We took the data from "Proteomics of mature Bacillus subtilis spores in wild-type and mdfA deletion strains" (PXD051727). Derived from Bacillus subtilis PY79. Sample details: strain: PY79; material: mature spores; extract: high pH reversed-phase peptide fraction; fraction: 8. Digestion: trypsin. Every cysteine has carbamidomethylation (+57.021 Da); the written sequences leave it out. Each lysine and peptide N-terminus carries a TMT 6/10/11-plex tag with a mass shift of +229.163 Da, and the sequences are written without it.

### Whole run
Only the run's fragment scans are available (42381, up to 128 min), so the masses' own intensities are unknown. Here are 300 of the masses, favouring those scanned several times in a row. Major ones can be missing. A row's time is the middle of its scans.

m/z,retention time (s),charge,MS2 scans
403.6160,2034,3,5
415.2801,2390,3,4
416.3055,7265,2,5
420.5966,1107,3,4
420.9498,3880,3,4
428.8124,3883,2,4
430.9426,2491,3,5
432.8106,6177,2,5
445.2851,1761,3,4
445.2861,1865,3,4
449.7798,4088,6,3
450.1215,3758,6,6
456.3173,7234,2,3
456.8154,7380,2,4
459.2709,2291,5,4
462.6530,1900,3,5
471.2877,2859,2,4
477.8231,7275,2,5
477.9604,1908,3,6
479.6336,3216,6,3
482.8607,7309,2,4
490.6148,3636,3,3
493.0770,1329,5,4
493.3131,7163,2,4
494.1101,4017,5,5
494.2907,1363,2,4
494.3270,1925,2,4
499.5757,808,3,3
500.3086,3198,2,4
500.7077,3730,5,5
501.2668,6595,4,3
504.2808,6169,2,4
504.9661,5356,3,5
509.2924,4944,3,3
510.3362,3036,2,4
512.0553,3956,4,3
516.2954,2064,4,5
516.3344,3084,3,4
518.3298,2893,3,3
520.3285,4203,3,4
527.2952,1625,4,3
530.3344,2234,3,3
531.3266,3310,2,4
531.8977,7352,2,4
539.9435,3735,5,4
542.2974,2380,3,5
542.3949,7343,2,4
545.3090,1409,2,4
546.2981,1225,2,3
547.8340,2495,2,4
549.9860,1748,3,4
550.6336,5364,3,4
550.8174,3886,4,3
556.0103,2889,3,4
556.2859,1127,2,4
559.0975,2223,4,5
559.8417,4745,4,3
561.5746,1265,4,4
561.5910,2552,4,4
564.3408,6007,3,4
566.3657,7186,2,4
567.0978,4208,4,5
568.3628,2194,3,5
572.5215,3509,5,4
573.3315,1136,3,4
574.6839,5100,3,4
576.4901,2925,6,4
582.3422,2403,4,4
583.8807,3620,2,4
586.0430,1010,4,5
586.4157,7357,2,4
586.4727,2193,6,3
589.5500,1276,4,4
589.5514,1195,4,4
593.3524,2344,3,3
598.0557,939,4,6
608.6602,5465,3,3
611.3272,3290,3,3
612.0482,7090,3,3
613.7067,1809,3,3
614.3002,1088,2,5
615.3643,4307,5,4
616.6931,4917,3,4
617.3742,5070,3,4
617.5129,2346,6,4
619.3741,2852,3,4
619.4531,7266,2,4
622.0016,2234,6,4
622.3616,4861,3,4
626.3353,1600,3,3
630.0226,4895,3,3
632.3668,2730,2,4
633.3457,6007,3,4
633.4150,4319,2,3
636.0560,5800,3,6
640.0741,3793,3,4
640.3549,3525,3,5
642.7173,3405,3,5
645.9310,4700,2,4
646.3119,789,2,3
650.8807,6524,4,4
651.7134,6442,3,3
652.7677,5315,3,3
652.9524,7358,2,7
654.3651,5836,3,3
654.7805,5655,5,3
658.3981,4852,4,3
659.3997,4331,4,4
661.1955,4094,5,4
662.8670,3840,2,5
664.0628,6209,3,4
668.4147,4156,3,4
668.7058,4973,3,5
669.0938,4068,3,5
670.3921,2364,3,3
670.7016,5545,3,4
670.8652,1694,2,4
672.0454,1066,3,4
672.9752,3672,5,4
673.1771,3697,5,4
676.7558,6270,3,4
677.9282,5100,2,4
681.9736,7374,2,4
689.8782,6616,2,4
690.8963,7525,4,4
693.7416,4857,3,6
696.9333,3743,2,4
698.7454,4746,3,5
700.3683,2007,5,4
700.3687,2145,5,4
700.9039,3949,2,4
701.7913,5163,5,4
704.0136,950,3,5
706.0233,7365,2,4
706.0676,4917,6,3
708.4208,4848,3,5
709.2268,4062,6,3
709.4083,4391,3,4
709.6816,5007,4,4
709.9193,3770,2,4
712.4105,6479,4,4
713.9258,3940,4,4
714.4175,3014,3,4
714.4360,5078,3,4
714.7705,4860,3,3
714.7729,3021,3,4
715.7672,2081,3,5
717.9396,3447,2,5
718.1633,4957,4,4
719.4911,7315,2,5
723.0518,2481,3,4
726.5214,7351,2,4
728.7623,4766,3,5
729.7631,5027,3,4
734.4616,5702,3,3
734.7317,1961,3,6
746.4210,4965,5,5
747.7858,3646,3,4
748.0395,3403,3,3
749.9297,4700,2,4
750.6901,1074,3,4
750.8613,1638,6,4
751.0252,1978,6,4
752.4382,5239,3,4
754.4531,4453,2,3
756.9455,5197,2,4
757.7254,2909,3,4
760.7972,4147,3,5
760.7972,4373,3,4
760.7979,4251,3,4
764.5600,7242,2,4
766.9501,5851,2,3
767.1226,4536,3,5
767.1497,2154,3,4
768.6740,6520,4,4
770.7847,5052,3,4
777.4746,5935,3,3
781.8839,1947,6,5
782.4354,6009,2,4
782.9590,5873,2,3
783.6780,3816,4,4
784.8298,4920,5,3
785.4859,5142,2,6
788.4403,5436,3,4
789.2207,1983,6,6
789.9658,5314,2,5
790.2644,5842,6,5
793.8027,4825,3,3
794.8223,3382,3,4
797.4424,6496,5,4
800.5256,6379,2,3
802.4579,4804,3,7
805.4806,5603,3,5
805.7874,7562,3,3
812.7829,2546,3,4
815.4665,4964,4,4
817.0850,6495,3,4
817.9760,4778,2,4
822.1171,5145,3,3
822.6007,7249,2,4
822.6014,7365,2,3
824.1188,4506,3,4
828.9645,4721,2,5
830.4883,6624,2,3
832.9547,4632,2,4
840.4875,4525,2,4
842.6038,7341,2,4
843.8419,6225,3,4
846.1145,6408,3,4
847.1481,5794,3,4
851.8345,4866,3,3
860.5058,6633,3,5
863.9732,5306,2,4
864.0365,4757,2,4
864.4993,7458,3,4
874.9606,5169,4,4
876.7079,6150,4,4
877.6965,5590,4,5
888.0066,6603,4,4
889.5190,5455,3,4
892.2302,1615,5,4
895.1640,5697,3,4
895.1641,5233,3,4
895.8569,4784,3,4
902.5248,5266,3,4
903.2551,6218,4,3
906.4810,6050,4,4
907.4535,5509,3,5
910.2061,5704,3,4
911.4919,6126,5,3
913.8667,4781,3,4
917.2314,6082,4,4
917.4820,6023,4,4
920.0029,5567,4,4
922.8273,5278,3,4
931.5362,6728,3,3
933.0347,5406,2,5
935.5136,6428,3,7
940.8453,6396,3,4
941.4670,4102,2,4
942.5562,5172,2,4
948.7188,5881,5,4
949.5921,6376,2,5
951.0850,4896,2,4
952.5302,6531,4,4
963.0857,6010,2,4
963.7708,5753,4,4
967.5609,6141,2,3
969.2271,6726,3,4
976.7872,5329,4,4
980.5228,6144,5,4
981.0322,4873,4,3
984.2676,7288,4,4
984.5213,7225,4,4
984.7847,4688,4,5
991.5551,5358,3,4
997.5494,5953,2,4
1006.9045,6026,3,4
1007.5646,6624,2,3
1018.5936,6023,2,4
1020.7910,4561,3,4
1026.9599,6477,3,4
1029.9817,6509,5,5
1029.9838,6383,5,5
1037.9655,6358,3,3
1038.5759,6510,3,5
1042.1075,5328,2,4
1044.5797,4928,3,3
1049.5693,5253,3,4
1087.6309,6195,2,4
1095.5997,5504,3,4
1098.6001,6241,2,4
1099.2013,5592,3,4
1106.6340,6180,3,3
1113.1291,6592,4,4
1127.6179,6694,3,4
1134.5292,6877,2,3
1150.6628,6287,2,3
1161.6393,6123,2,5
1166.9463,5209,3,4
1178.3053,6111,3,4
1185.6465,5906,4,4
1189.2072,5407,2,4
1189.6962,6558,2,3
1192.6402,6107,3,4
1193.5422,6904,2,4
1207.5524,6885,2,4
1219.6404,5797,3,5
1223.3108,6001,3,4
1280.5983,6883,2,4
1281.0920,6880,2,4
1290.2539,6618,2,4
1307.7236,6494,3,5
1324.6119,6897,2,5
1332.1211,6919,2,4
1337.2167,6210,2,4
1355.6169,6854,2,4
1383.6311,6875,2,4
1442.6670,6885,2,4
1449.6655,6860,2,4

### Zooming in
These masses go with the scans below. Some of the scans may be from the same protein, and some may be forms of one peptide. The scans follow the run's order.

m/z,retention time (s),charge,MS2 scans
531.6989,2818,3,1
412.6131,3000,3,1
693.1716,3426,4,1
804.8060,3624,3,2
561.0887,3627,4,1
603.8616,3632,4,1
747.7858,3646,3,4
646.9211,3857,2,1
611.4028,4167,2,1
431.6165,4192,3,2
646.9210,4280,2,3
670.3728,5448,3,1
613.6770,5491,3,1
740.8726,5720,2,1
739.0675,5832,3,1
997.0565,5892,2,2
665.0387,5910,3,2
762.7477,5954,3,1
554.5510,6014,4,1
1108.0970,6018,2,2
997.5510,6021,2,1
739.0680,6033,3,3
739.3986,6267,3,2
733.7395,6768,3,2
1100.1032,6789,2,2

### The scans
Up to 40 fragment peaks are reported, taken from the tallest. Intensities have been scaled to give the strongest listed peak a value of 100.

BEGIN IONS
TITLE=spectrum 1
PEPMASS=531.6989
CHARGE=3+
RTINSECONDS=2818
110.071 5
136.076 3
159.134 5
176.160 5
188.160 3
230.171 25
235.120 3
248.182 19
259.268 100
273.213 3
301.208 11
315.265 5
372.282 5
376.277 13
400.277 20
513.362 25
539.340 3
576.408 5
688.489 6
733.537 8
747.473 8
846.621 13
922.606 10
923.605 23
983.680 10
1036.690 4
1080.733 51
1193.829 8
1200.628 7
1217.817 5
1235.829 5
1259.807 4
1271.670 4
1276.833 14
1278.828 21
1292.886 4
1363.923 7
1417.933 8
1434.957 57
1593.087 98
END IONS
Explained peaks:
376.277	y1 +K
733.537	y2 +K
846.621	y3 +L
983.680	y4 +H
1080.733	y5 +P
1292.886	y7 +VL
301.208	b1 +A
400.277	b2 +V
513.362	b3 +L
747.473	b5 +PH
1217.817	b7 +LK
273.213	a1
372.282	a2
1593.087	parent
110.071	immonium H
230.171	intact tag
Top hit: AVLPHLKK, probability 0.99
From: Uncharacterized oxidoreductase YhxC (yhxC, P40397)

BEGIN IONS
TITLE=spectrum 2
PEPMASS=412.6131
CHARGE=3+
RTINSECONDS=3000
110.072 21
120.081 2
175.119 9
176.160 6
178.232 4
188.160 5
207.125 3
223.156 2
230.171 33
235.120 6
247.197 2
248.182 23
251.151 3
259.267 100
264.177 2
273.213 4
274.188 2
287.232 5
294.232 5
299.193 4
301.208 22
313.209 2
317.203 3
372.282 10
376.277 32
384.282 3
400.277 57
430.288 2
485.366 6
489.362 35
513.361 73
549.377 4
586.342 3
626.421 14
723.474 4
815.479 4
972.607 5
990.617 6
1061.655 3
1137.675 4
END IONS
Relative to scan 1, this peptide measures about 357.26 Da lighter. Recurring here: scan 1's b1, b2, b3 and y1. Moved by the same mass: scan 1's y3 to 489.362 (y2 here), y4 to 626.421 (y3 here), y5 to 723.474 (y4 here).
Explained peaks:
376.277	y1 +K
489.362	y2 +L
626.421	y3 +H
723.474	y4 +P
301.208	b1 +A
400.277	b2 +V
513.361	b3 +L
273.213	a1
372.282	a2
485.366	a3
207.125	int(PH-CO)
223.156	int(HL-CO)
235.120	int(PH)
251.151	int(HL)
110.072	immonium H
230.171	intact tag
Top hit: AVLPHLK, probability 0.99
From: Uncharacterized oxidoreductase YhxC (yhxC, P40397)

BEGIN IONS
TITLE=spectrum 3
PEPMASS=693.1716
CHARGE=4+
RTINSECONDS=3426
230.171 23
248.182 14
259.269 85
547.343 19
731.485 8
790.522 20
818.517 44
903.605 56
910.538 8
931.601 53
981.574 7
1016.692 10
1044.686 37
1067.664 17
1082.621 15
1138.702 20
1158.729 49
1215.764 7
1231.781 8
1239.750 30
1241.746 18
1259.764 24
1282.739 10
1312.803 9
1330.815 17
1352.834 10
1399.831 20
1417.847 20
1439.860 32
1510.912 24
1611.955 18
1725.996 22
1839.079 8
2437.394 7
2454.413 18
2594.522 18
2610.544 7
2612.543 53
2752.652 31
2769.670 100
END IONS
Explained peaks:
547.343	y3 +GNK
1067.664	y5 +YK
1138.702	y6 +A
1239.750	y7 +T
1352.834	y8 +I
1439.860	y9 +S
1510.912	y10 +A
1611.955	y11 +T
1725.996	y12 +N
1839.079	y13 +I
731.485	b3 +KGS
818.517	b4 +S
931.601	b5 +I
1044.686	b6 +I
1158.729	b7 +N
1330.815	b9 +TA
1417.847	b10 +S
1312.803	b9-H2O
1399.831	b10-H2O
790.522	a4
903.605	a5
1016.692	a6
2769.670	parent
230.171	intact tag
Top hit: KGSSIINTASITAYKGNK, probability 0.99
From: Uncharacterized oxidoreductase YhxC (yhxC, P40397)

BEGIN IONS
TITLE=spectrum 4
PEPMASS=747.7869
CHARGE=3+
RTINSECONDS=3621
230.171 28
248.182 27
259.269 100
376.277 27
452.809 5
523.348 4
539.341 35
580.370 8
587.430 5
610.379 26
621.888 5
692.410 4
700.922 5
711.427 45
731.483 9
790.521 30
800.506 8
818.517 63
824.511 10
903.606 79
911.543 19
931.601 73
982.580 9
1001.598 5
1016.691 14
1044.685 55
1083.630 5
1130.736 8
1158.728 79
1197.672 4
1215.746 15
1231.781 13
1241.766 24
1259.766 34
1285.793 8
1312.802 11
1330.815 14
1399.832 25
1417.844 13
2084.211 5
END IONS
Against scan 3, this peptide measures about 528.32 Da lighter. The peaks in common include that scan's b3, b4, b5, b6, b7, b9 and b10. Shifted by that mass: that scan's y5 to 539.341 (y2 here), y6 to 610.379 (y3 here), y7 to 711.427 (y4 here), y8 to 824.511 (y5 here), y9 to 911.543 (y6 here).
Explained peaks:
376.277	y1 +K
539.341	y2 +Y
610.379	y3 +A
711.427	y4 +T
824.511	y5 +I
911.543	y6 +S
982.580	y7 +A
1083.630	y8 +T
1197.672	y9 +N
587.430	b1 +K
731.483	b3 +GS
818.517	b4 +S
931.601	b5 +I
1044.685	b6 +I
1158.728	b7 +N
1259.766	b8 +T
1330.815	b9 +A
1417.844	b10 +S
800.506	b4-H2O
1241.766	b8-H2O
1312.802	b9-H2O
1399.832	b10-H2O
790.521	a4
903.606	a5
1016.691	a6
1130.736	a7
1231.781	a8
230.171	intact tag
Top hit: KGSSIINTASITAYK, probability 0.99
From: Uncharacterized oxidoreductase YhxC (yhxC, P40397)

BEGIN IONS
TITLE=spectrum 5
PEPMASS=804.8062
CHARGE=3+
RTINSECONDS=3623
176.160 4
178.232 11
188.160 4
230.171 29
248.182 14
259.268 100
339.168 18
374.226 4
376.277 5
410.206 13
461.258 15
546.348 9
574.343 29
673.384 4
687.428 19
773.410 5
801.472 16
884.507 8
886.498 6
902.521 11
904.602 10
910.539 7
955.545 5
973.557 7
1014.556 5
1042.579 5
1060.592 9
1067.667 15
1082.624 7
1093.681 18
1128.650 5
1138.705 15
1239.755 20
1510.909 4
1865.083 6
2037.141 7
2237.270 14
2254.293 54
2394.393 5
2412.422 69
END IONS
Against scan 3, this peptide measures about 357.26 Da lighter. Shared peaks include that scan's y5, y6, y7 and y10. Moved by the same mass: scan 3's b3 to 374.226 (b2 here), b4 to 461.258 (b3 here), b5 to 574.343 (b4 here), b6 to 687.428 (b5 here), b7 to 801.472 (b6 here).
Explained peaks:
376.277	y1 +K
904.602	y4 +KGN
1067.667	y5 +Y
1138.705	y6 +A
1239.755	y7 +T
1510.909	y10 +ASI
374.226	b2 +GS
461.258	b3 +S
574.343	b4 +I
687.428	b5 +I
801.472	b6 +N
902.521	b7 +T
973.557	b8 +A
1060.592	b9 +S
2037.141	b16
884.507	b7-H2O
955.545	b8-H2O
1042.579	b9-H2O
546.348	a4
2412.422	parent
230.171	intact tag
Top hit: GSSIINTASITAYKGNK, probability 0.99
From: Uncharacterized oxidoreductase YhxC (yhxC, P40397)

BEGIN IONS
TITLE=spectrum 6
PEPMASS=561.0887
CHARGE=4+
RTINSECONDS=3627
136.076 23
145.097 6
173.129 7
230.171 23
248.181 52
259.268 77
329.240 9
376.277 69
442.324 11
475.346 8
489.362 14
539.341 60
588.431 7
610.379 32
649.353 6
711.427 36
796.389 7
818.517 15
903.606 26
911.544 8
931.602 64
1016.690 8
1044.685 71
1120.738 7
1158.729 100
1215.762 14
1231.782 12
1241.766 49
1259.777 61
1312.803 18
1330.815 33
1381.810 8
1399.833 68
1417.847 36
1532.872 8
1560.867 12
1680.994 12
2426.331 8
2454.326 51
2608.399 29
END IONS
Same neutral mass as scan 4, at another charge and at about the same time. Recurring here: that scan's b8, b9, b10, y1, y2, y3, y4 and y6.
Explained peaks:
376.277	y1 +K
539.341	y2 +Y
610.379	y3 +A
711.427	y4 +T
911.544	y6 +SI
818.517	b4
931.602	b5 +I
1044.685	b6 +I
1158.729	b7 +N
1259.777	b8 +T
1330.815	b9 +A
1417.847	b10 +S
1241.766	b8-H2O
1312.803	b9-H2O
1399.833	b10-H2O
903.606	a5
1016.690	a6
1231.782	a8
136.076	immonium Y
230.171	intact tag
Top hit: KGSSIINTASITAYK, probability 0.99
From: Uncharacterized oxidoreductase YhxC (yhxC, P40397)

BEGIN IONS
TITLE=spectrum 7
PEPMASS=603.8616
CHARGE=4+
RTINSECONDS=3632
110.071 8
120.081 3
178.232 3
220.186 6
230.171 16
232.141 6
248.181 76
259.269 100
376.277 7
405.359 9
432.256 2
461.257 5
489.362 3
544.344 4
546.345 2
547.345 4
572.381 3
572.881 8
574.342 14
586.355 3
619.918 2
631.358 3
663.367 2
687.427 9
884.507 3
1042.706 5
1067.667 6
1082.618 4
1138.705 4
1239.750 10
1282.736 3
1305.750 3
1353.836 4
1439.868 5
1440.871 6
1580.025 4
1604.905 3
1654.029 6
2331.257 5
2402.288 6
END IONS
The same neutral mass as scan 5, at another charge and at about the same time. The peaks in common include that scan's b3, b4, b5, y1, y5, y6 and y7.
Explained peaks:
376.277	y1 +K
547.345	y3 +GN
1067.667	y5 +YK
1138.705	y6 +A
1239.750	y7 +T
1439.868	y9 +SI
461.257	b3 +GSS
574.342	b4 +I
687.427	b5 +I
884.507	b7-H2O
546.345	a4
230.171	intact tag
1440.871	y9 M+1
Top hit: GSSIINTASITAYKGNK, probability 0.90
From: Uncharacterized oxidoreductase YhxC (yhxC, P40397)

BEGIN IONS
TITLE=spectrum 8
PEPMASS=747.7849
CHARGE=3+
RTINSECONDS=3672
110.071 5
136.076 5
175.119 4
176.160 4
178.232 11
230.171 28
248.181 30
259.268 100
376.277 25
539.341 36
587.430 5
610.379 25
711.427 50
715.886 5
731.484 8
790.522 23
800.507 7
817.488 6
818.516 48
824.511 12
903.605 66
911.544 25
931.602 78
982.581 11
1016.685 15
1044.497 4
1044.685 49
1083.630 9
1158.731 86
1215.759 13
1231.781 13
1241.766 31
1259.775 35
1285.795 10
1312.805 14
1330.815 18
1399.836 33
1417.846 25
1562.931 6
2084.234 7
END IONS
Same precursor as scan 4. The peaks in common include that scan's y1, y2, y3, y4, y5, y6, y7 and y8.
Explained peaks:
376.277	y1 +K
539.341	y2 +Y
610.379	y3 +A
711.427	y4 +T
824.511	y5 +I
911.544	y6 +S
982.581	y7 +A
1083.630	y8 +T
587.430	b1 +K
731.484	b3 +GS
818.516	b4 +S
931.602	b5 +I
1044.685	b6 +I
1158.731	b7 +N
1259.775	b8 +T
1330.815	b9 +A
1417.846	b10 +S
800.507	b4-H2O
1241.766	b8-H2O
1312.805	b9-H2O
1399.836	b10-H2O
790.522	a4
903.605	a5
1016.685	a6
1231.781	a8
136.076	immonium Y
230.171	intact tag
Top hit: KGSSIINTASITAYK, probability 0.99
From: Uncharacterized oxidoreductase YhxC (yhxC, P40397)

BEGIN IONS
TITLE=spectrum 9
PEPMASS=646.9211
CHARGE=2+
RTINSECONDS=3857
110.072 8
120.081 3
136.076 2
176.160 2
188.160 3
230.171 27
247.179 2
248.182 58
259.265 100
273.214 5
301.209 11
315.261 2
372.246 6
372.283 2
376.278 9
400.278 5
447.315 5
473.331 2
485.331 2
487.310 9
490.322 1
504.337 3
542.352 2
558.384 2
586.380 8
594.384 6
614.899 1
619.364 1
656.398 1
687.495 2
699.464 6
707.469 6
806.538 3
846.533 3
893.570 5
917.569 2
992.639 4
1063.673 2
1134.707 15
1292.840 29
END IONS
Explained peaks:
376.278	y1 +K
447.315	y2 +A
594.384	y3 +F
707.469	y4 +L
806.538	y5 +V
893.570	y6 +S
992.639	y7 +V
301.209	b1 +A
400.278	b2 +V
487.310	b3 +S
586.380	b4 +V
699.464	b5 +L
846.533	b6 +F
917.569	b7 +A
273.214	a1
372.283	a2
558.384	a4
1292.840	parent
120.081	immonium F
230.171	intact tag
Top hit: AVSVLFAK, probability 0.99
From: Uncharacterized oxidoreductase YhxC (yhxC, P40397)

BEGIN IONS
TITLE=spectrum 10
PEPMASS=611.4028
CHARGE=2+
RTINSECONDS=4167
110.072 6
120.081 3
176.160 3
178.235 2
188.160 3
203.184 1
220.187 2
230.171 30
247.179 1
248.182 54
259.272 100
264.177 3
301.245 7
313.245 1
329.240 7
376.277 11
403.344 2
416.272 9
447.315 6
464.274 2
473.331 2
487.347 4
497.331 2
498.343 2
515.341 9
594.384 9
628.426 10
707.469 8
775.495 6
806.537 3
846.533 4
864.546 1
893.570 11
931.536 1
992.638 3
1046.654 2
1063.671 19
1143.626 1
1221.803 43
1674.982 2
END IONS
Compared with scan 9, the neutral mass is about 71.04 Da lighter. The peaks in common include scan 9's y1, y2, y3, y4, y5 and y6. Moved by the same mass: that scan's b2 to 329.240 (b1 here), b3 to 416.272 (b2 here), b4 to 515.341 (b3 here), b5 to 628.426 (b4 here), b6 to 775.495 (b5 here).
Explained peaks:
376.277	y1 +K
447.315	y2 +A
594.384	y3 +F
707.469	y4 +L
806.537	y5 +V
893.570	y6 +S
329.240	b1 +V
416.272	b2 +S
515.341	b3 +V
628.426	b4 +L
775.495	b5 +F
846.533	b6 +A
497.331	b3-H2O
301.245	a1
487.347	a3
1221.803	parent
120.081	immonium F
230.171	intact tag
Top hit: VSVLFAK, probability 0.99
From: Uncharacterized oxidoreductase YhxC (yhxC, P40397)

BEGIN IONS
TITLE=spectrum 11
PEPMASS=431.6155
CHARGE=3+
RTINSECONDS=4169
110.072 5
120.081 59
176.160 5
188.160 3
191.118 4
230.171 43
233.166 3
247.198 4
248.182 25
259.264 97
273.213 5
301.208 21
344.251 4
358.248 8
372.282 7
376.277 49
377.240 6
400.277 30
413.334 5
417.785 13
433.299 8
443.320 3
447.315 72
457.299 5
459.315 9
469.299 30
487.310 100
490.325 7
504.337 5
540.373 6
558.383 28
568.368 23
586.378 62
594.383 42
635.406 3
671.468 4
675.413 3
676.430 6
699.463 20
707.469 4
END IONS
Same neutral mass as scan 9, at another charge, but 5 min later. The peaks in common include scan 9's b2, b3, b4, b5, y1, y2, y3 and y4.
Explained peaks:
376.277	y1 +K
447.315	y2 +A
594.383	y3 +F
707.469	y4 +L
301.208	b1 +A
400.277	b2 +V
487.310	b3 +S
586.378	b4 +V
699.463	b5 +L
469.299	b3-H2O
568.368	b4-H2O
273.213	a1
372.282	a2
459.315	a3
558.383	a4
671.468	a5
120.081	immonium F
230.171	intact tag
Top hit: AVSVLFAK, probability 0.99
From: Uncharacterized oxidoreductase YhxC (yhxC, P40397)

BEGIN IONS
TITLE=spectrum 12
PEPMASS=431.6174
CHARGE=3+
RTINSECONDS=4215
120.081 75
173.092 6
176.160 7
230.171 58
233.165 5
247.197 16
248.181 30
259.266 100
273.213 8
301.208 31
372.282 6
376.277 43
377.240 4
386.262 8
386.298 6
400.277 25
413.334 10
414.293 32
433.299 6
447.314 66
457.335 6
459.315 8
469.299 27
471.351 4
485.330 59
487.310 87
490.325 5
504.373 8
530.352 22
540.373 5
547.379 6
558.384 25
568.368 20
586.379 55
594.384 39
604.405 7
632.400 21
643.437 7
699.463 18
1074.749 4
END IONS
Same neutral mass as scan 9, in a different charge state, but 6 min later. Recurring here: scan 9's b1, b2, b3, b4, b5, y1, y2 and y3.
Explained peaks:
376.277	y1 +K
447.314	y2 +A
594.384	y3 +F
301.208	b1 +A
400.277	b2 +V
487.310	b3 +S
586.379	b4 +V
699.463	b5 +L
469.299	b3-H2O
568.368	b4-H2O
273.213	a1
372.282	a2
459.315	a3
558.384	a4
120.081	immonium F
230.171	intact tag
Top hit: AVSVLFAK, probability 0.99
From: Uncharacterized oxidoreductase YhxC (yhxC, P40397)

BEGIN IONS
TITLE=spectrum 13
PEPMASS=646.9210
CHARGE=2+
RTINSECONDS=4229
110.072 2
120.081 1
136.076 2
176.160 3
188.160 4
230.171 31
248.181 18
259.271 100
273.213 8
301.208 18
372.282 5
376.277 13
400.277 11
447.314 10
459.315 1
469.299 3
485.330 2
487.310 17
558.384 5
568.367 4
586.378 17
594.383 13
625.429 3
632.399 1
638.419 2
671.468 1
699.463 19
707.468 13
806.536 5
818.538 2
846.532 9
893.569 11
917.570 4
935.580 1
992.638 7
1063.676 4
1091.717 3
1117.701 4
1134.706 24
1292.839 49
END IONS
Same precursor as scan 9, but 6 min later. Recurring here: that scan's b7, y1, y2, y3, y4, y5, y6 and y7.
Explained peaks:
376.277	y1 +K
447.314	y2 +A
594.383	y3 +F
707.468	y4 +L
806.536	y5 +V
893.569	y6 +S
992.638	y7 +V
301.208	b1 +A
400.277	b2 +V
487.310	b3 +S
586.378	b4 +V
699.463	b5 +L
846.532	b6 +F
917.570	b7 +A
469.299	b3-H2O
568.367	b4-H2O
273.213	a1
372.282	a2
459.315	a3
558.384	a4
671.468	a5
818.538	a6
1292.839	parent
120.081	immonium F
230.171	intact tag
Top hit: AVSVLFAK, probability 0.99
From: Uncharacterized oxidoreductase YhxC (yhxC, P40397)

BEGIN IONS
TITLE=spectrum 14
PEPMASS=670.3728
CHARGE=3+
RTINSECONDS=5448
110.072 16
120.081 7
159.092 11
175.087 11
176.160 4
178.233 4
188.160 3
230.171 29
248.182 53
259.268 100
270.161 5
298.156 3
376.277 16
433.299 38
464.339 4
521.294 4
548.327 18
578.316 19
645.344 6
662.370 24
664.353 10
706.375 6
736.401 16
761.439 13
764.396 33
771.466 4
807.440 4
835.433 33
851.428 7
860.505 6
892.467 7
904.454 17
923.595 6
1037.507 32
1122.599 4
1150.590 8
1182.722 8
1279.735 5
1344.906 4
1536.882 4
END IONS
Explained peaks:
376.277	y1 +K
433.299	y2 +G
521.294	b3 +FGS
578.316	b4 +G
764.396	b5 +W
835.433	b6 +A
1037.507	b7 +W[Oxidation]
1150.590	b8 +L
736.401	y11-NH3^2
807.440	a6
1122.599	a8
120.081	immonium F
159.092	immonium W
230.171	intact tag
Top hit: FGSGWAW[Oxidation]LVVNNGK, probability 0.75
From: Superoxide dismutase [Mn] (sodA, P54375), if the peptide is right

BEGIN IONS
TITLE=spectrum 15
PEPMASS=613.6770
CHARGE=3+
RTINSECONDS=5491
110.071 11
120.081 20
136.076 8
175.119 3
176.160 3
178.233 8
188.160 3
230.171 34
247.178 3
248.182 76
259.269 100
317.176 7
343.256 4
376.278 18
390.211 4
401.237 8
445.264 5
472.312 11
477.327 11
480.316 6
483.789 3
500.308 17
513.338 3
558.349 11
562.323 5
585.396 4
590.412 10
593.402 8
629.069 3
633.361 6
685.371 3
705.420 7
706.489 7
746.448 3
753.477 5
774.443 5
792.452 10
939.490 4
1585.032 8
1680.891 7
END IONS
Explained peaks:
376.278	y1 +K
477.327	y2 +T
590.412	y3 +L
753.477	y4 +Y
445.264	b2 +TN
558.349	b3 +I
705.420	b4 +F
792.452	b5 +S
939.490	b6 +M[Oxidation]
774.443	b5-H2O
120.081	immonium F
136.076	immonium Y
230.171	intact tag
Top hit: TNIFSM[Oxidation]FYLTK, probability 0.99
From: Uncharacterized oxidoreductase YhxC (yhxC, P40397)

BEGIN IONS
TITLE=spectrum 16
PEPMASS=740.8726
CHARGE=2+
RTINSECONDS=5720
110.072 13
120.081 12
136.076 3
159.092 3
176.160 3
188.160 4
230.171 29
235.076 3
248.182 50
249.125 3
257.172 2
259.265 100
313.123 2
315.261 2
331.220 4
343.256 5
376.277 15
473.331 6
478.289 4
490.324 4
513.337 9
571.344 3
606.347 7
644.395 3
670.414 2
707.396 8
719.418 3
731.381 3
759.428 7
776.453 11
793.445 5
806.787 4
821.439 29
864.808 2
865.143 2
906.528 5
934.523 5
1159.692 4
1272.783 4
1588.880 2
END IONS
Explained peaks:
313.123	y2 +M[Oxidation]F
331.220	b1 +T
478.289	b2 +F
606.347	b3 +Q
707.396	b4 +T
821.439	b5 +N
934.523	b6 +I
249.125	y2-CH4SO
793.445	a5
906.528	a6
120.081	immonium F
230.171	intact tag
Top hit: TFQTNIFSM[Oxidation]F, probability 0.99
From: Uncharacterized oxidoreductase YhxC (yhxC, P40397)

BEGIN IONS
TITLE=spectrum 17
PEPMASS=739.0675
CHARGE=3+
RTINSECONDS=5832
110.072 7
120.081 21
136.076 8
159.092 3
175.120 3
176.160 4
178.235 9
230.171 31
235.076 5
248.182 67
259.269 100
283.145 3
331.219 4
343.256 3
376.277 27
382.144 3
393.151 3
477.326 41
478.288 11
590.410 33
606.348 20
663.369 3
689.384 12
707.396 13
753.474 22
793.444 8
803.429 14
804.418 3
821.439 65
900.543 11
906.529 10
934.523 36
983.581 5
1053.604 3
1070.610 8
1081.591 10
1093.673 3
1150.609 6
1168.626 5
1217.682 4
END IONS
Against scan 15, the neutral mass is about 376.17 Da heavier. Recurring here: that scan's y1, y2, y3 and y4. Shifted by that mass: scan 15's b2 to 821.439 (b5 here), b3 to 934.523 (b6 here), b4 to 1081.591 (b7 here), b5 to 1168.626 (b8 here).
Explained peaks:
376.277	y1 +K
477.326	y2 +T
590.410	y3 +L
753.474	y4 +Y
900.543	y5 +F
331.219	b1 +T
478.288	b2 +F
606.348	b3 +Q
707.396	b4 +T
821.439	b5 +N
934.523	b6 +I
1081.591	b7 +F
1168.626	b8 +S
983.581	y6-CH4SO
1070.610	y7-CH4SO
1217.682	y8-CH4SO
689.384	b4-H2O
803.429	b5-H2O
804.418	b5-NH3
1150.609	b8-H2O
793.444	a5
906.529	a6
1053.604	a7
235.076	int(SM[Oxidation])
382.144	int(FSM[Oxidation])
120.081	immonium F
136.076	immonium Y
230.171	intact tag
Top hit: TFQTNIFSM[Oxidation]FYLTK, probability 0.99
From: Uncharacterized oxidoreductase YhxC (yhxC, P40397)

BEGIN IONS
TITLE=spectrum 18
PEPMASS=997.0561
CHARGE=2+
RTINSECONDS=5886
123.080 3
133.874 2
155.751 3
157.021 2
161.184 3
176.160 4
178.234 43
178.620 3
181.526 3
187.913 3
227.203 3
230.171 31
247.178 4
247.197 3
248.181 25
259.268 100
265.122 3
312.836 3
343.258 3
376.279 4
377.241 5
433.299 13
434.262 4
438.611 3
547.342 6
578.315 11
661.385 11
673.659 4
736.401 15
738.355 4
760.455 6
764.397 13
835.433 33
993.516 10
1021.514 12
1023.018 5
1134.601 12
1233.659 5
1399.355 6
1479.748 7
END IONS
Explained peaks:
376.279	y1 +K
433.299	y2 +G
547.342	y3 +N
661.385	y4 +N
760.455	y5 +V
377.241	b1 +F
434.262	b2 +G
578.315	b4 +SG
764.397	b5 +W
835.433	b6 +A
1021.514	b7 +W
1134.601	b8 +L
1233.659	b9 +V
736.401	a5
993.516	a7
230.171	intact tag
Top hit: FGSGWAWLVVNNGK, probability 0.99
From: Superoxide dismutase [Mn] (sodA, P54375)

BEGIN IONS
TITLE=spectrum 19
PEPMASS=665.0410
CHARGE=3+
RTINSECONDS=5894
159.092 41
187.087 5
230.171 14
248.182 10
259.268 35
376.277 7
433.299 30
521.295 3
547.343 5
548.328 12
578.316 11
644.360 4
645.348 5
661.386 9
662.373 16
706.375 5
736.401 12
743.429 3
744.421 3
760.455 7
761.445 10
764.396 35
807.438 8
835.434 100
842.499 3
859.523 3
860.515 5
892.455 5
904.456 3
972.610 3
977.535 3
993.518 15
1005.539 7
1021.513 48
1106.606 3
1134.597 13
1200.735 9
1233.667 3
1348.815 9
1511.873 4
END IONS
Same neutral mass as scan 18, in a different charge state and at about the same time. The peaks in common include scan 18's b7, b8, b9, y1, y2, y3, y4 and y5.
Explained peaks:
376.277	y1 +K
433.299	y2 +G
547.343	y3 +N
661.386	y4 +N
760.455	y5 +V
859.523	y6 +V
972.610	y7 +L
521.295	b3 +FGS
578.316	b4 +G
764.396	b5 +W
835.434	b6 +A
1021.513	b7 +W
1134.597	b8 +L
1233.667	b9 +V
644.360	y4-NH3
743.429	y5-NH3
842.499	y6-NH3
736.401	a5
807.438	a6
993.518	a7
1106.606	a8
159.092	immonium W
230.171	intact tag
Top hit: FGSGWAWLVVNNGK, probability 0.99
From: Superoxide dismutase [Mn] (sodA, P54375)

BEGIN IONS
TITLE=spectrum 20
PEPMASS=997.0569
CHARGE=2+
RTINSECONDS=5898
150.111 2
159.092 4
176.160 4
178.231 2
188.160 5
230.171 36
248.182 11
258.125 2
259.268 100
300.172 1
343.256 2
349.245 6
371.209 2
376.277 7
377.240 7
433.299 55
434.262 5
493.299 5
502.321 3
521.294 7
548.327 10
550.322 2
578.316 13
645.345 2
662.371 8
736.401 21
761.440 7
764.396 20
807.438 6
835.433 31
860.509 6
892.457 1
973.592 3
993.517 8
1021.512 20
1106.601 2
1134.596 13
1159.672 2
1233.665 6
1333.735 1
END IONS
Same precursor as scan 18 and at about the same time. The peaks in common include scan 18's b4, b5, b6, b7, b8, b9, y1 and y2.
Explained peaks:
376.277	y1 +K
433.299	y2 +G
377.240	b1 +F
434.262	b2 +G
521.294	b3 +S
578.316	b4 +G
764.396	b5 +W
835.433	b6 +A
1021.512	b7 +W
1134.596	b8 +L
1233.665	b9 +V
349.245	a1
493.299	a3
550.322	a4
736.401	a5
807.438	a6
993.517	a7
1106.601	a8
258.125	int(WA)
300.172	int(WL)
371.209	int(AWL)
159.092	immonium W
230.171	intact tag
Top hit: FGSGWAWLVVNNGK, probability 0.99
From: Superoxide dismutase [Mn] (sodA, P54375)

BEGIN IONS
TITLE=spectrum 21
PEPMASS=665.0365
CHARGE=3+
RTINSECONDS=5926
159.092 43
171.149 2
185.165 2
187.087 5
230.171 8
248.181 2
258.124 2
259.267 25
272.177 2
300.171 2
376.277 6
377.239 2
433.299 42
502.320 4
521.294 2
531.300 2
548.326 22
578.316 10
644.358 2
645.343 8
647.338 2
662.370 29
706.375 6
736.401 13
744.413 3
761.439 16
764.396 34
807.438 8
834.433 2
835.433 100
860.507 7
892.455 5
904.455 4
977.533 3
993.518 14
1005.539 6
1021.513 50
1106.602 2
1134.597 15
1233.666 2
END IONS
The same neutral mass as scan 18, in a different charge state. The peaks in common include that scan's b4, b5, b6, b7, b8, b9, y1 and y2.
Explained peaks:
376.277	y1 +K
433.299	y2 +G
377.239	b1 +F
521.294	b3 +GS
578.316	b4 +G
764.396	b5 +W
835.433	b6 +A
1021.513	b7 +W
1134.597	b8 +L
1233.666	b9 +V
644.358	y4-NH3
736.401	a5
807.438	a6
993.518	a7
1106.602	a8
258.124	int(WA)
272.177	int(WL-CO)
300.171	int(WL)
159.092	immonium W
230.171	intact tag
Top hit: FGSGWAWLVVNNGK, probability 0.90
From: Superoxide dismutase [Mn] (sodA, P54375)

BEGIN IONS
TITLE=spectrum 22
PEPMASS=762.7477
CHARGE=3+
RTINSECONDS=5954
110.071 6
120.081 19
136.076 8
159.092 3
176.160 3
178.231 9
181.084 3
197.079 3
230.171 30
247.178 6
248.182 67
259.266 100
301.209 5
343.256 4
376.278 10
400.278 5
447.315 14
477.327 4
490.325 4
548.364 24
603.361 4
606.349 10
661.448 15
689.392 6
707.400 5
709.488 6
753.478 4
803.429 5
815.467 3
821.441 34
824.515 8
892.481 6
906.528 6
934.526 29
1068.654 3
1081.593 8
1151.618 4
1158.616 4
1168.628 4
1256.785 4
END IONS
Compared with scan 17, the neutral mass is about 71.04 Da heavier. Shared peaks include that scan's b3, b4, b5, b6, b7 and b8. Shifted by that mass: that scan's y1 to 447.315 (y2 here), y2 to 548.364 (y3 here), y3 to 661.448 (y4 here), y4 to 824.515 (y5 here).
Explained peaks:
447.315	y2 +KA
548.364	y3 +T
661.448	y4 +L
824.515	y5 +Y
606.349	b3 +TFQ
707.400	b4 +T
821.441	b5 +N
934.526	b6 +I
1081.593	b7 +F
1168.628	b8 +S
689.392	b4-H2O
803.429	b5-H2O
906.528	a6
120.081	immonium F
136.076	immonium Y
230.171	intact tag
Top hit: TFQTNIFSM[Oxidation]FYLTKA, probability 0.99
From: Uncharacterized oxidoreductase YhxC (yhxC, P40397)

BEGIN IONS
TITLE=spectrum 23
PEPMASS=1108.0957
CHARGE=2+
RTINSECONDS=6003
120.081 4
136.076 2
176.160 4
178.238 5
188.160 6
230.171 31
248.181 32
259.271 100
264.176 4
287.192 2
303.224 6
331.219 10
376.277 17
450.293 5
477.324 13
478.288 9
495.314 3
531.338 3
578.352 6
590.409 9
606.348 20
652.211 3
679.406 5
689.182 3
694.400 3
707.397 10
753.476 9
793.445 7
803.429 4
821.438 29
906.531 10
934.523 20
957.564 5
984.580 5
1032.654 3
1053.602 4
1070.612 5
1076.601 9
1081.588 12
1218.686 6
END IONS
The same neutral mass as scan 17, at another charge, but 3 min later. Recurring here: that scan's b4, b5, b6, b7, y1, y2, y3 and y4.
Explained peaks:
376.277	y1 +K
477.324	y2 +T
590.409	y3 +L
753.476	y4 +Y
331.219	b1 +T
478.288	b2 +F
606.348	b3 +Q
707.397	b4 +T
821.438	b5 +N
934.523	b6 +I
1081.588	b7 +F
1070.612	y7-CH4SO
803.429	b5-H2O
303.224	a1
450.293	a2
578.352	a3
793.445	a5
906.531	a6
1053.602	a7
120.081	immonium F
136.076	immonium Y
230.171	intact tag
Top hit: TFQTNIFSM[Oxidation]FYLTK, probability 0.99
From: Uncharacterized oxidoreductase YhxC (yhxC, P40397)

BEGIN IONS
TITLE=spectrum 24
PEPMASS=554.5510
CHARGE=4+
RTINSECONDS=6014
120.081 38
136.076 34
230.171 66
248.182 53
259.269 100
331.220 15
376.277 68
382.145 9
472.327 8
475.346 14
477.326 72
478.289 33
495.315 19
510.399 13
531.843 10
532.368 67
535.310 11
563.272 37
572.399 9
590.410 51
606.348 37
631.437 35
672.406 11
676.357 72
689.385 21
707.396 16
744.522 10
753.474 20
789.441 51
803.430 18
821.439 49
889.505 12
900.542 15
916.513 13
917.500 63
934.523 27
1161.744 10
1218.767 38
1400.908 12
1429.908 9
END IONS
Same neutral mass as scan 23, at another charge and at about the same time. The peaks in common include that scan's b3, b4, b5, b6, y1, y2, y3 and y4.
Explained peaks:
376.277	y1 +K
477.326	y2 +T
590.410	y3 +L
753.474	y4 +Y
900.542	y5 +F
331.220	b1 +T
478.289	b2 +F
606.348	b3 +Q
707.396	b4 +T
821.439	b5 +N
934.523	b6 +I
572.399	y3-H2O
689.385	b4-H2O
803.430	b5-H2O
916.513	b6-H2O
917.500	b6-NH3
382.145	int(FSM[Oxidation])
120.081	immonium F
136.076	immonium Y
230.171	intact tag
Top hit: TFQTNIFSM[Oxidation]FYLTK, probability 0.99
From: Uncharacterized oxidoreductase YhxC (yhxC, P40397)

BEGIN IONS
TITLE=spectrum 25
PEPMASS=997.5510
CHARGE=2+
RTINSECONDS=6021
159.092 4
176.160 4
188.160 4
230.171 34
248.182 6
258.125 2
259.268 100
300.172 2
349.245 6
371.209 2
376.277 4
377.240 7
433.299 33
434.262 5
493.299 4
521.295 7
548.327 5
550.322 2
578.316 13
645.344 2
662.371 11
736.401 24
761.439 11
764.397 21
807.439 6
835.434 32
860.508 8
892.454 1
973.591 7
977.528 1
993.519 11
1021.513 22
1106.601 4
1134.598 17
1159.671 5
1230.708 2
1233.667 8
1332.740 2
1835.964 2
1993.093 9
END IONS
Against scan 19, the neutral mass is about 0.99 Da heavier. The peaks in common include scan 19's b4, b5, b6, b7, b8, b9, y1 and y2. Moved by the same mass: that scan's y3 to 548.327, y4 to 662.371, y5 to 761.439, y6 to 860.508, y7 to 973.591.
Explained peaks:
376.277	y1 +K
433.299	y2 +G
548.327	y3 +N[Deamidated]
662.371	y4 +N
761.439	y5 +V
860.508	y6 +V
973.591	y7 +L
1159.671	y8 +W
1230.708	y9 +A
377.240	b1 +F
434.262	b2 +G
521.295	b3 +S
578.316	b4 +G
764.397	b5 +W
835.434	b6 +A
1021.513	b7 +W
1134.598	b8 +L
1233.667	b9 +V
1332.740	b10 +V
645.344	y4-NH3
349.245	a1
493.299	a3
550.322	a4
736.401	a5
807.439	a6
993.519	a7
1106.601	a8
258.125	int(WA)
300.172	int(WL)
371.209	int(AWL)
159.092	immonium W
230.171	intact tag
Top hit: FGSGWAWLVVNN[Deamidated]GK, probability 0.99
From: Superoxide dismutase [Mn] (sodA, P54375)

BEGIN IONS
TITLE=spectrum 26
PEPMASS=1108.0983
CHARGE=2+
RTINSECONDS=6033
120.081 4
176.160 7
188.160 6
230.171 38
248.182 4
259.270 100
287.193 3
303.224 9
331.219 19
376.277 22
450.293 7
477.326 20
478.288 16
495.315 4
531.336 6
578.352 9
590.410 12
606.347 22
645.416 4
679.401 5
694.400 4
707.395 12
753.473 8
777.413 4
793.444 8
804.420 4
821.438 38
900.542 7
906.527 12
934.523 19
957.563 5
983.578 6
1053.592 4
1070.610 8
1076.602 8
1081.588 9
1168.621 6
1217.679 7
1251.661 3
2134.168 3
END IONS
Same neutral mass as scan 17, at another charge, but 3 min later. Shared peaks include that scan's b6, b7, b8, y1, y2, y3, y4 and y5.
Explained peaks:
376.277	y1 +K
477.326	y2 +T
590.410	y3 +L
753.473	y4 +Y
900.542	y5 +F
331.219	b1 +T
478.288	b2 +F
606.347	b3 +Q
707.395	b4 +T
821.438	b5 +N
934.523	b6 +I
1081.588	b7 +F
1168.621	b8 +S
983.578	y6-CH4SO
1070.610	y7-CH4SO
1217.679	y8-CH4SO
804.420	b5-NH3
1251.661	b9-CH4SO
303.224	a1
450.293	a2
578.352	a3
679.401	a4
793.444	a5
906.527	a6
1053.592	a7
120.081	immonium F
230.171	intact tag
Top hit: TFQTNIFSM[Oxidation]FYLTK, probability 0.99
From: Uncharacterized oxidoreductase YhxC (yhxC, P40397)

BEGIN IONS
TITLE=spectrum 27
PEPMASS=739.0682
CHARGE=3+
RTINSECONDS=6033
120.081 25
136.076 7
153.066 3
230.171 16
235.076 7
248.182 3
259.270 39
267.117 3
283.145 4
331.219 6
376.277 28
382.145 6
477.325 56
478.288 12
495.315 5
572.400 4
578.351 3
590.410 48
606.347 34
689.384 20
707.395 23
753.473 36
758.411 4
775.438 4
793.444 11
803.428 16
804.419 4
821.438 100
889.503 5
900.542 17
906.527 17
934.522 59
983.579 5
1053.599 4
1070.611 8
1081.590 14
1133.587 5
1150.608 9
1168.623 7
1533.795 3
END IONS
The same neutral mass as scan 26, at another charge and at about the same time. The peaks in common include scan 26's b6, b7, b8, y1, y2, y3, y4 and y5.
Explained peaks:
376.277	y1 +K
477.325	y2 +T
590.410	y3 +L
753.473	y4 +Y
900.542	y5 +F
331.219	b1 +T
478.288	b2 +F
606.347	b3 +Q
707.395	b4 +T
821.438	b5 +N
934.522	b6 +I
1081.590	b7 +F
1168.623	b8 +S
572.400	y3-H2O
983.579	y6-CH4SO
1070.611	y7-CH4SO
689.384	b4-H2O
803.428	b5-H2O
804.419	b5-NH3
1150.608	b8-H2O
578.351	a3
793.444	a5
906.527	a6
1053.599	a7
235.076	int(SM[Oxidation])
382.145	int(FSM[Oxidation])
120.081	immonium F
136.076	immonium Y
230.171	intact tag
Top hit: TFQTNIFSM[Oxidation]FYLTK, probability 0.99
From: Uncharacterized oxidoreductase YhxC (yhxC, P40397)

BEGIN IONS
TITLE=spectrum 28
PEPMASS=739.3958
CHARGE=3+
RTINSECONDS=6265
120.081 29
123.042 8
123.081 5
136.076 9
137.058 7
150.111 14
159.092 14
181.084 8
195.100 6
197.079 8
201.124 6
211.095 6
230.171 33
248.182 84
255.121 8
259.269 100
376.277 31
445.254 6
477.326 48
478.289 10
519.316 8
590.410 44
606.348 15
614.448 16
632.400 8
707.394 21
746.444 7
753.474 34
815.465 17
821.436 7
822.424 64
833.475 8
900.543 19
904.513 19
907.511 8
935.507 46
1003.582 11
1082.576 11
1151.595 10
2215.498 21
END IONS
Compared with scan 27, the neutral mass is about 0.98 Da heavier. Recurring here: scan 27's b2, b3, b4, y1, y2, y3, y4 and y5. Moved by the same mass: scan 27's b5 to 822.424, b6 to 935.507, b7 to 1082.576.
Explained peaks:
376.277	y1 +K
477.326	y2 +T
590.410	y3 +L
753.474	y4 +Y
900.543	y5 +F
478.289	b2 +TF
606.348	b3 +Q
707.394	b4 +T
822.424	b5 +N[Deamidated]
935.507	b6 +I
1082.576	b7 +F
1151.595	b8-H2O
907.511	a6
120.081	immonium F
136.076	immonium Y
230.171	intact tag
Top hit: TFQTN[Deamidated]IFSM[Oxidation]FYLTK, probability 0.99
From: Uncharacterized oxidoreductase YhxC (yhxC, P40397)

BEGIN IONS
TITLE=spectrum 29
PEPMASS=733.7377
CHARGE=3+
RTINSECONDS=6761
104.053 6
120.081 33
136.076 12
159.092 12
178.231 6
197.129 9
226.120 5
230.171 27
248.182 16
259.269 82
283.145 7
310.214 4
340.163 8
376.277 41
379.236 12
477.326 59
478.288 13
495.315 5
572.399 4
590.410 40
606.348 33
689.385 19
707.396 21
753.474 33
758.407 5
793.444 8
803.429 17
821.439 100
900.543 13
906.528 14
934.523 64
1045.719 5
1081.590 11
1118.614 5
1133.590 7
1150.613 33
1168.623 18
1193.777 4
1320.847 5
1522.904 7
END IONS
Against scan 24, the neutral mass is about 15.98 Da lighter. Shared peaks include that scan's b4, b5, b6, y1, y2, y3, y4 and y5.
Explained peaks:
376.277	y1 +K
477.326	y2 +T
590.410	y3 +L
753.474	y4 +Y
900.543	y5 +F
1118.614	y7 +SM
478.288	b2 +TF
606.348	b3 +Q
707.396	b4 +T
821.439	b5 +N
934.523	b6 +I
1081.590	b7 +F
1168.623	b8 +S
572.399	y3-H2O
689.385	b4-H2O
803.429	b5-H2O
1150.613	b8-H2O
793.444	a5
906.528	a6
104.053	immonium M
120.081	immonium F
136.076	immonium Y
230.171	intact tag
Top hit: TFQTNIFSMFYLTK, probability 0.99
From: Uncharacterized oxidoreductase YhxC (yhxC, P40397)

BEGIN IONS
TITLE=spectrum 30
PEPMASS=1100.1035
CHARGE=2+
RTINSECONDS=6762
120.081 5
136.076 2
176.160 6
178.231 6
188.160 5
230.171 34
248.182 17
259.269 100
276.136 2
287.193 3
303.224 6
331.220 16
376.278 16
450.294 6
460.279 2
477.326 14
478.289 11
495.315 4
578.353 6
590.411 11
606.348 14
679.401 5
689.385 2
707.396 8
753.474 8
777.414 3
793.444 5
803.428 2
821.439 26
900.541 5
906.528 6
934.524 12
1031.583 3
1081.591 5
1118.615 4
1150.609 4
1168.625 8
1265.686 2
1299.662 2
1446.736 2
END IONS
The same neutral mass as scan 29, at another charge and at about the same time. Recurring here: scan 29's b7, b8, y1, y2, y3, y4, y5 and y7.
Explained peaks:
376.278	y1 +K
477.326	y2 +T
590.411	y3 +L
753.474	y4 +Y
900.541	y5 +F
1031.583	y6 +M
1118.615	y7 +S
1265.686	y8 +F
331.220	b1 +T
478.289	b2 +F
606.348	b3 +Q
707.396	b4 +T
821.439	b5 +N
934.524	b6 +I
1081.591	b7 +F
1168.625	b8 +S
1299.662	b9 +M
1446.736	b10 +F
460.279	b2-H2O
689.385	b4-H2O
803.428	b5-H2O
1150.609	b8-H2O
303.224	a1
450.294	a2
578.353	a3
679.401	a4
793.444	a5
906.528	a6
276.136	int(FQ)
120.081	immonium F
136.076	immonium Y
230.171	intact tag
Top hit: TFQTNIFSMFYLTK, probability 0.99
From: Uncharacterized oxidoreductase YhxC (yhxC, P40397)

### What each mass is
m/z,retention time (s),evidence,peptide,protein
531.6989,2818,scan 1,AVLPHLKK,yhxC
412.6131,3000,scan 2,AVLPHLK,yhxC
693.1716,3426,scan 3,KGSSIINTASITAYKGNK,yhxC
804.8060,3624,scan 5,GSSIINTASITAYKGNK,yhxC
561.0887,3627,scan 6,KGSSIINTASITAYK,yhxC
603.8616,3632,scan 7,GSSIINTASITAYKGNK,yhxC
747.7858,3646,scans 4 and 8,KGSSIINTASITAYK,yhxC
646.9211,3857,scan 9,AVSVLFAK,yhxC
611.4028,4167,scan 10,VSVLFAK,yhxC
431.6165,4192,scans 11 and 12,AVSVLFAK,yhxC
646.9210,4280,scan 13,AVSVLFAK,yhxC
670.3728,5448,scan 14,FGSGWAW[Oxidation]LVVNNGK (uncertain),"sodA, if the peptide is right"
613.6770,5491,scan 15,TNIFSM[Oxidation]FYLTK,yhxC
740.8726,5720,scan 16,TFQTNIFSM[Oxidation]F,yhxC
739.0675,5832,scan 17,TFQTNIFSM[Oxidation]FYLTK,yhxC
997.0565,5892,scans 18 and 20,FGSGWAWLVVNNGK,sodA
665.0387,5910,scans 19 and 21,FGSGWAWLVVNNGK,sodA
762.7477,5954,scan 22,TFQTNIFSM[Oxidation]FYLTKA,yhxC
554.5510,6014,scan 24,TFQTNIFSM[Oxidation]FYLTK,yhxC
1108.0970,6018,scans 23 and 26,TFQTNIFSM[Oxidation]FYLTK,yhxC
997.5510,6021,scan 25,FGSGWAWLVVNN[Deamidated]GK,sodA
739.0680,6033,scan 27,TFQTNIFSM[Oxidation]FYLTK,yhxC
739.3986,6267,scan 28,TFQTN[Deamidated]IFSM[Oxidation]FYLTK,yhxC
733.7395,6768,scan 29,TFQTNIFSMFYLTK,yhxC
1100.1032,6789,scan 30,TFQTNIFSMFYLTK,yhxC

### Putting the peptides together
- Scans 1, 2, 3, 4, 5, 6, 7, 8, 9, 10, 11, 12, 13, 15, 16, 17, 22, 23, 24, 26, 27, 28, 29 and 30: 11 peptides of Uncharacterized oxidoreductase YhxC (yhxC, P40397). These scans cover residues 56-63 and 147-185 of its 285 residues.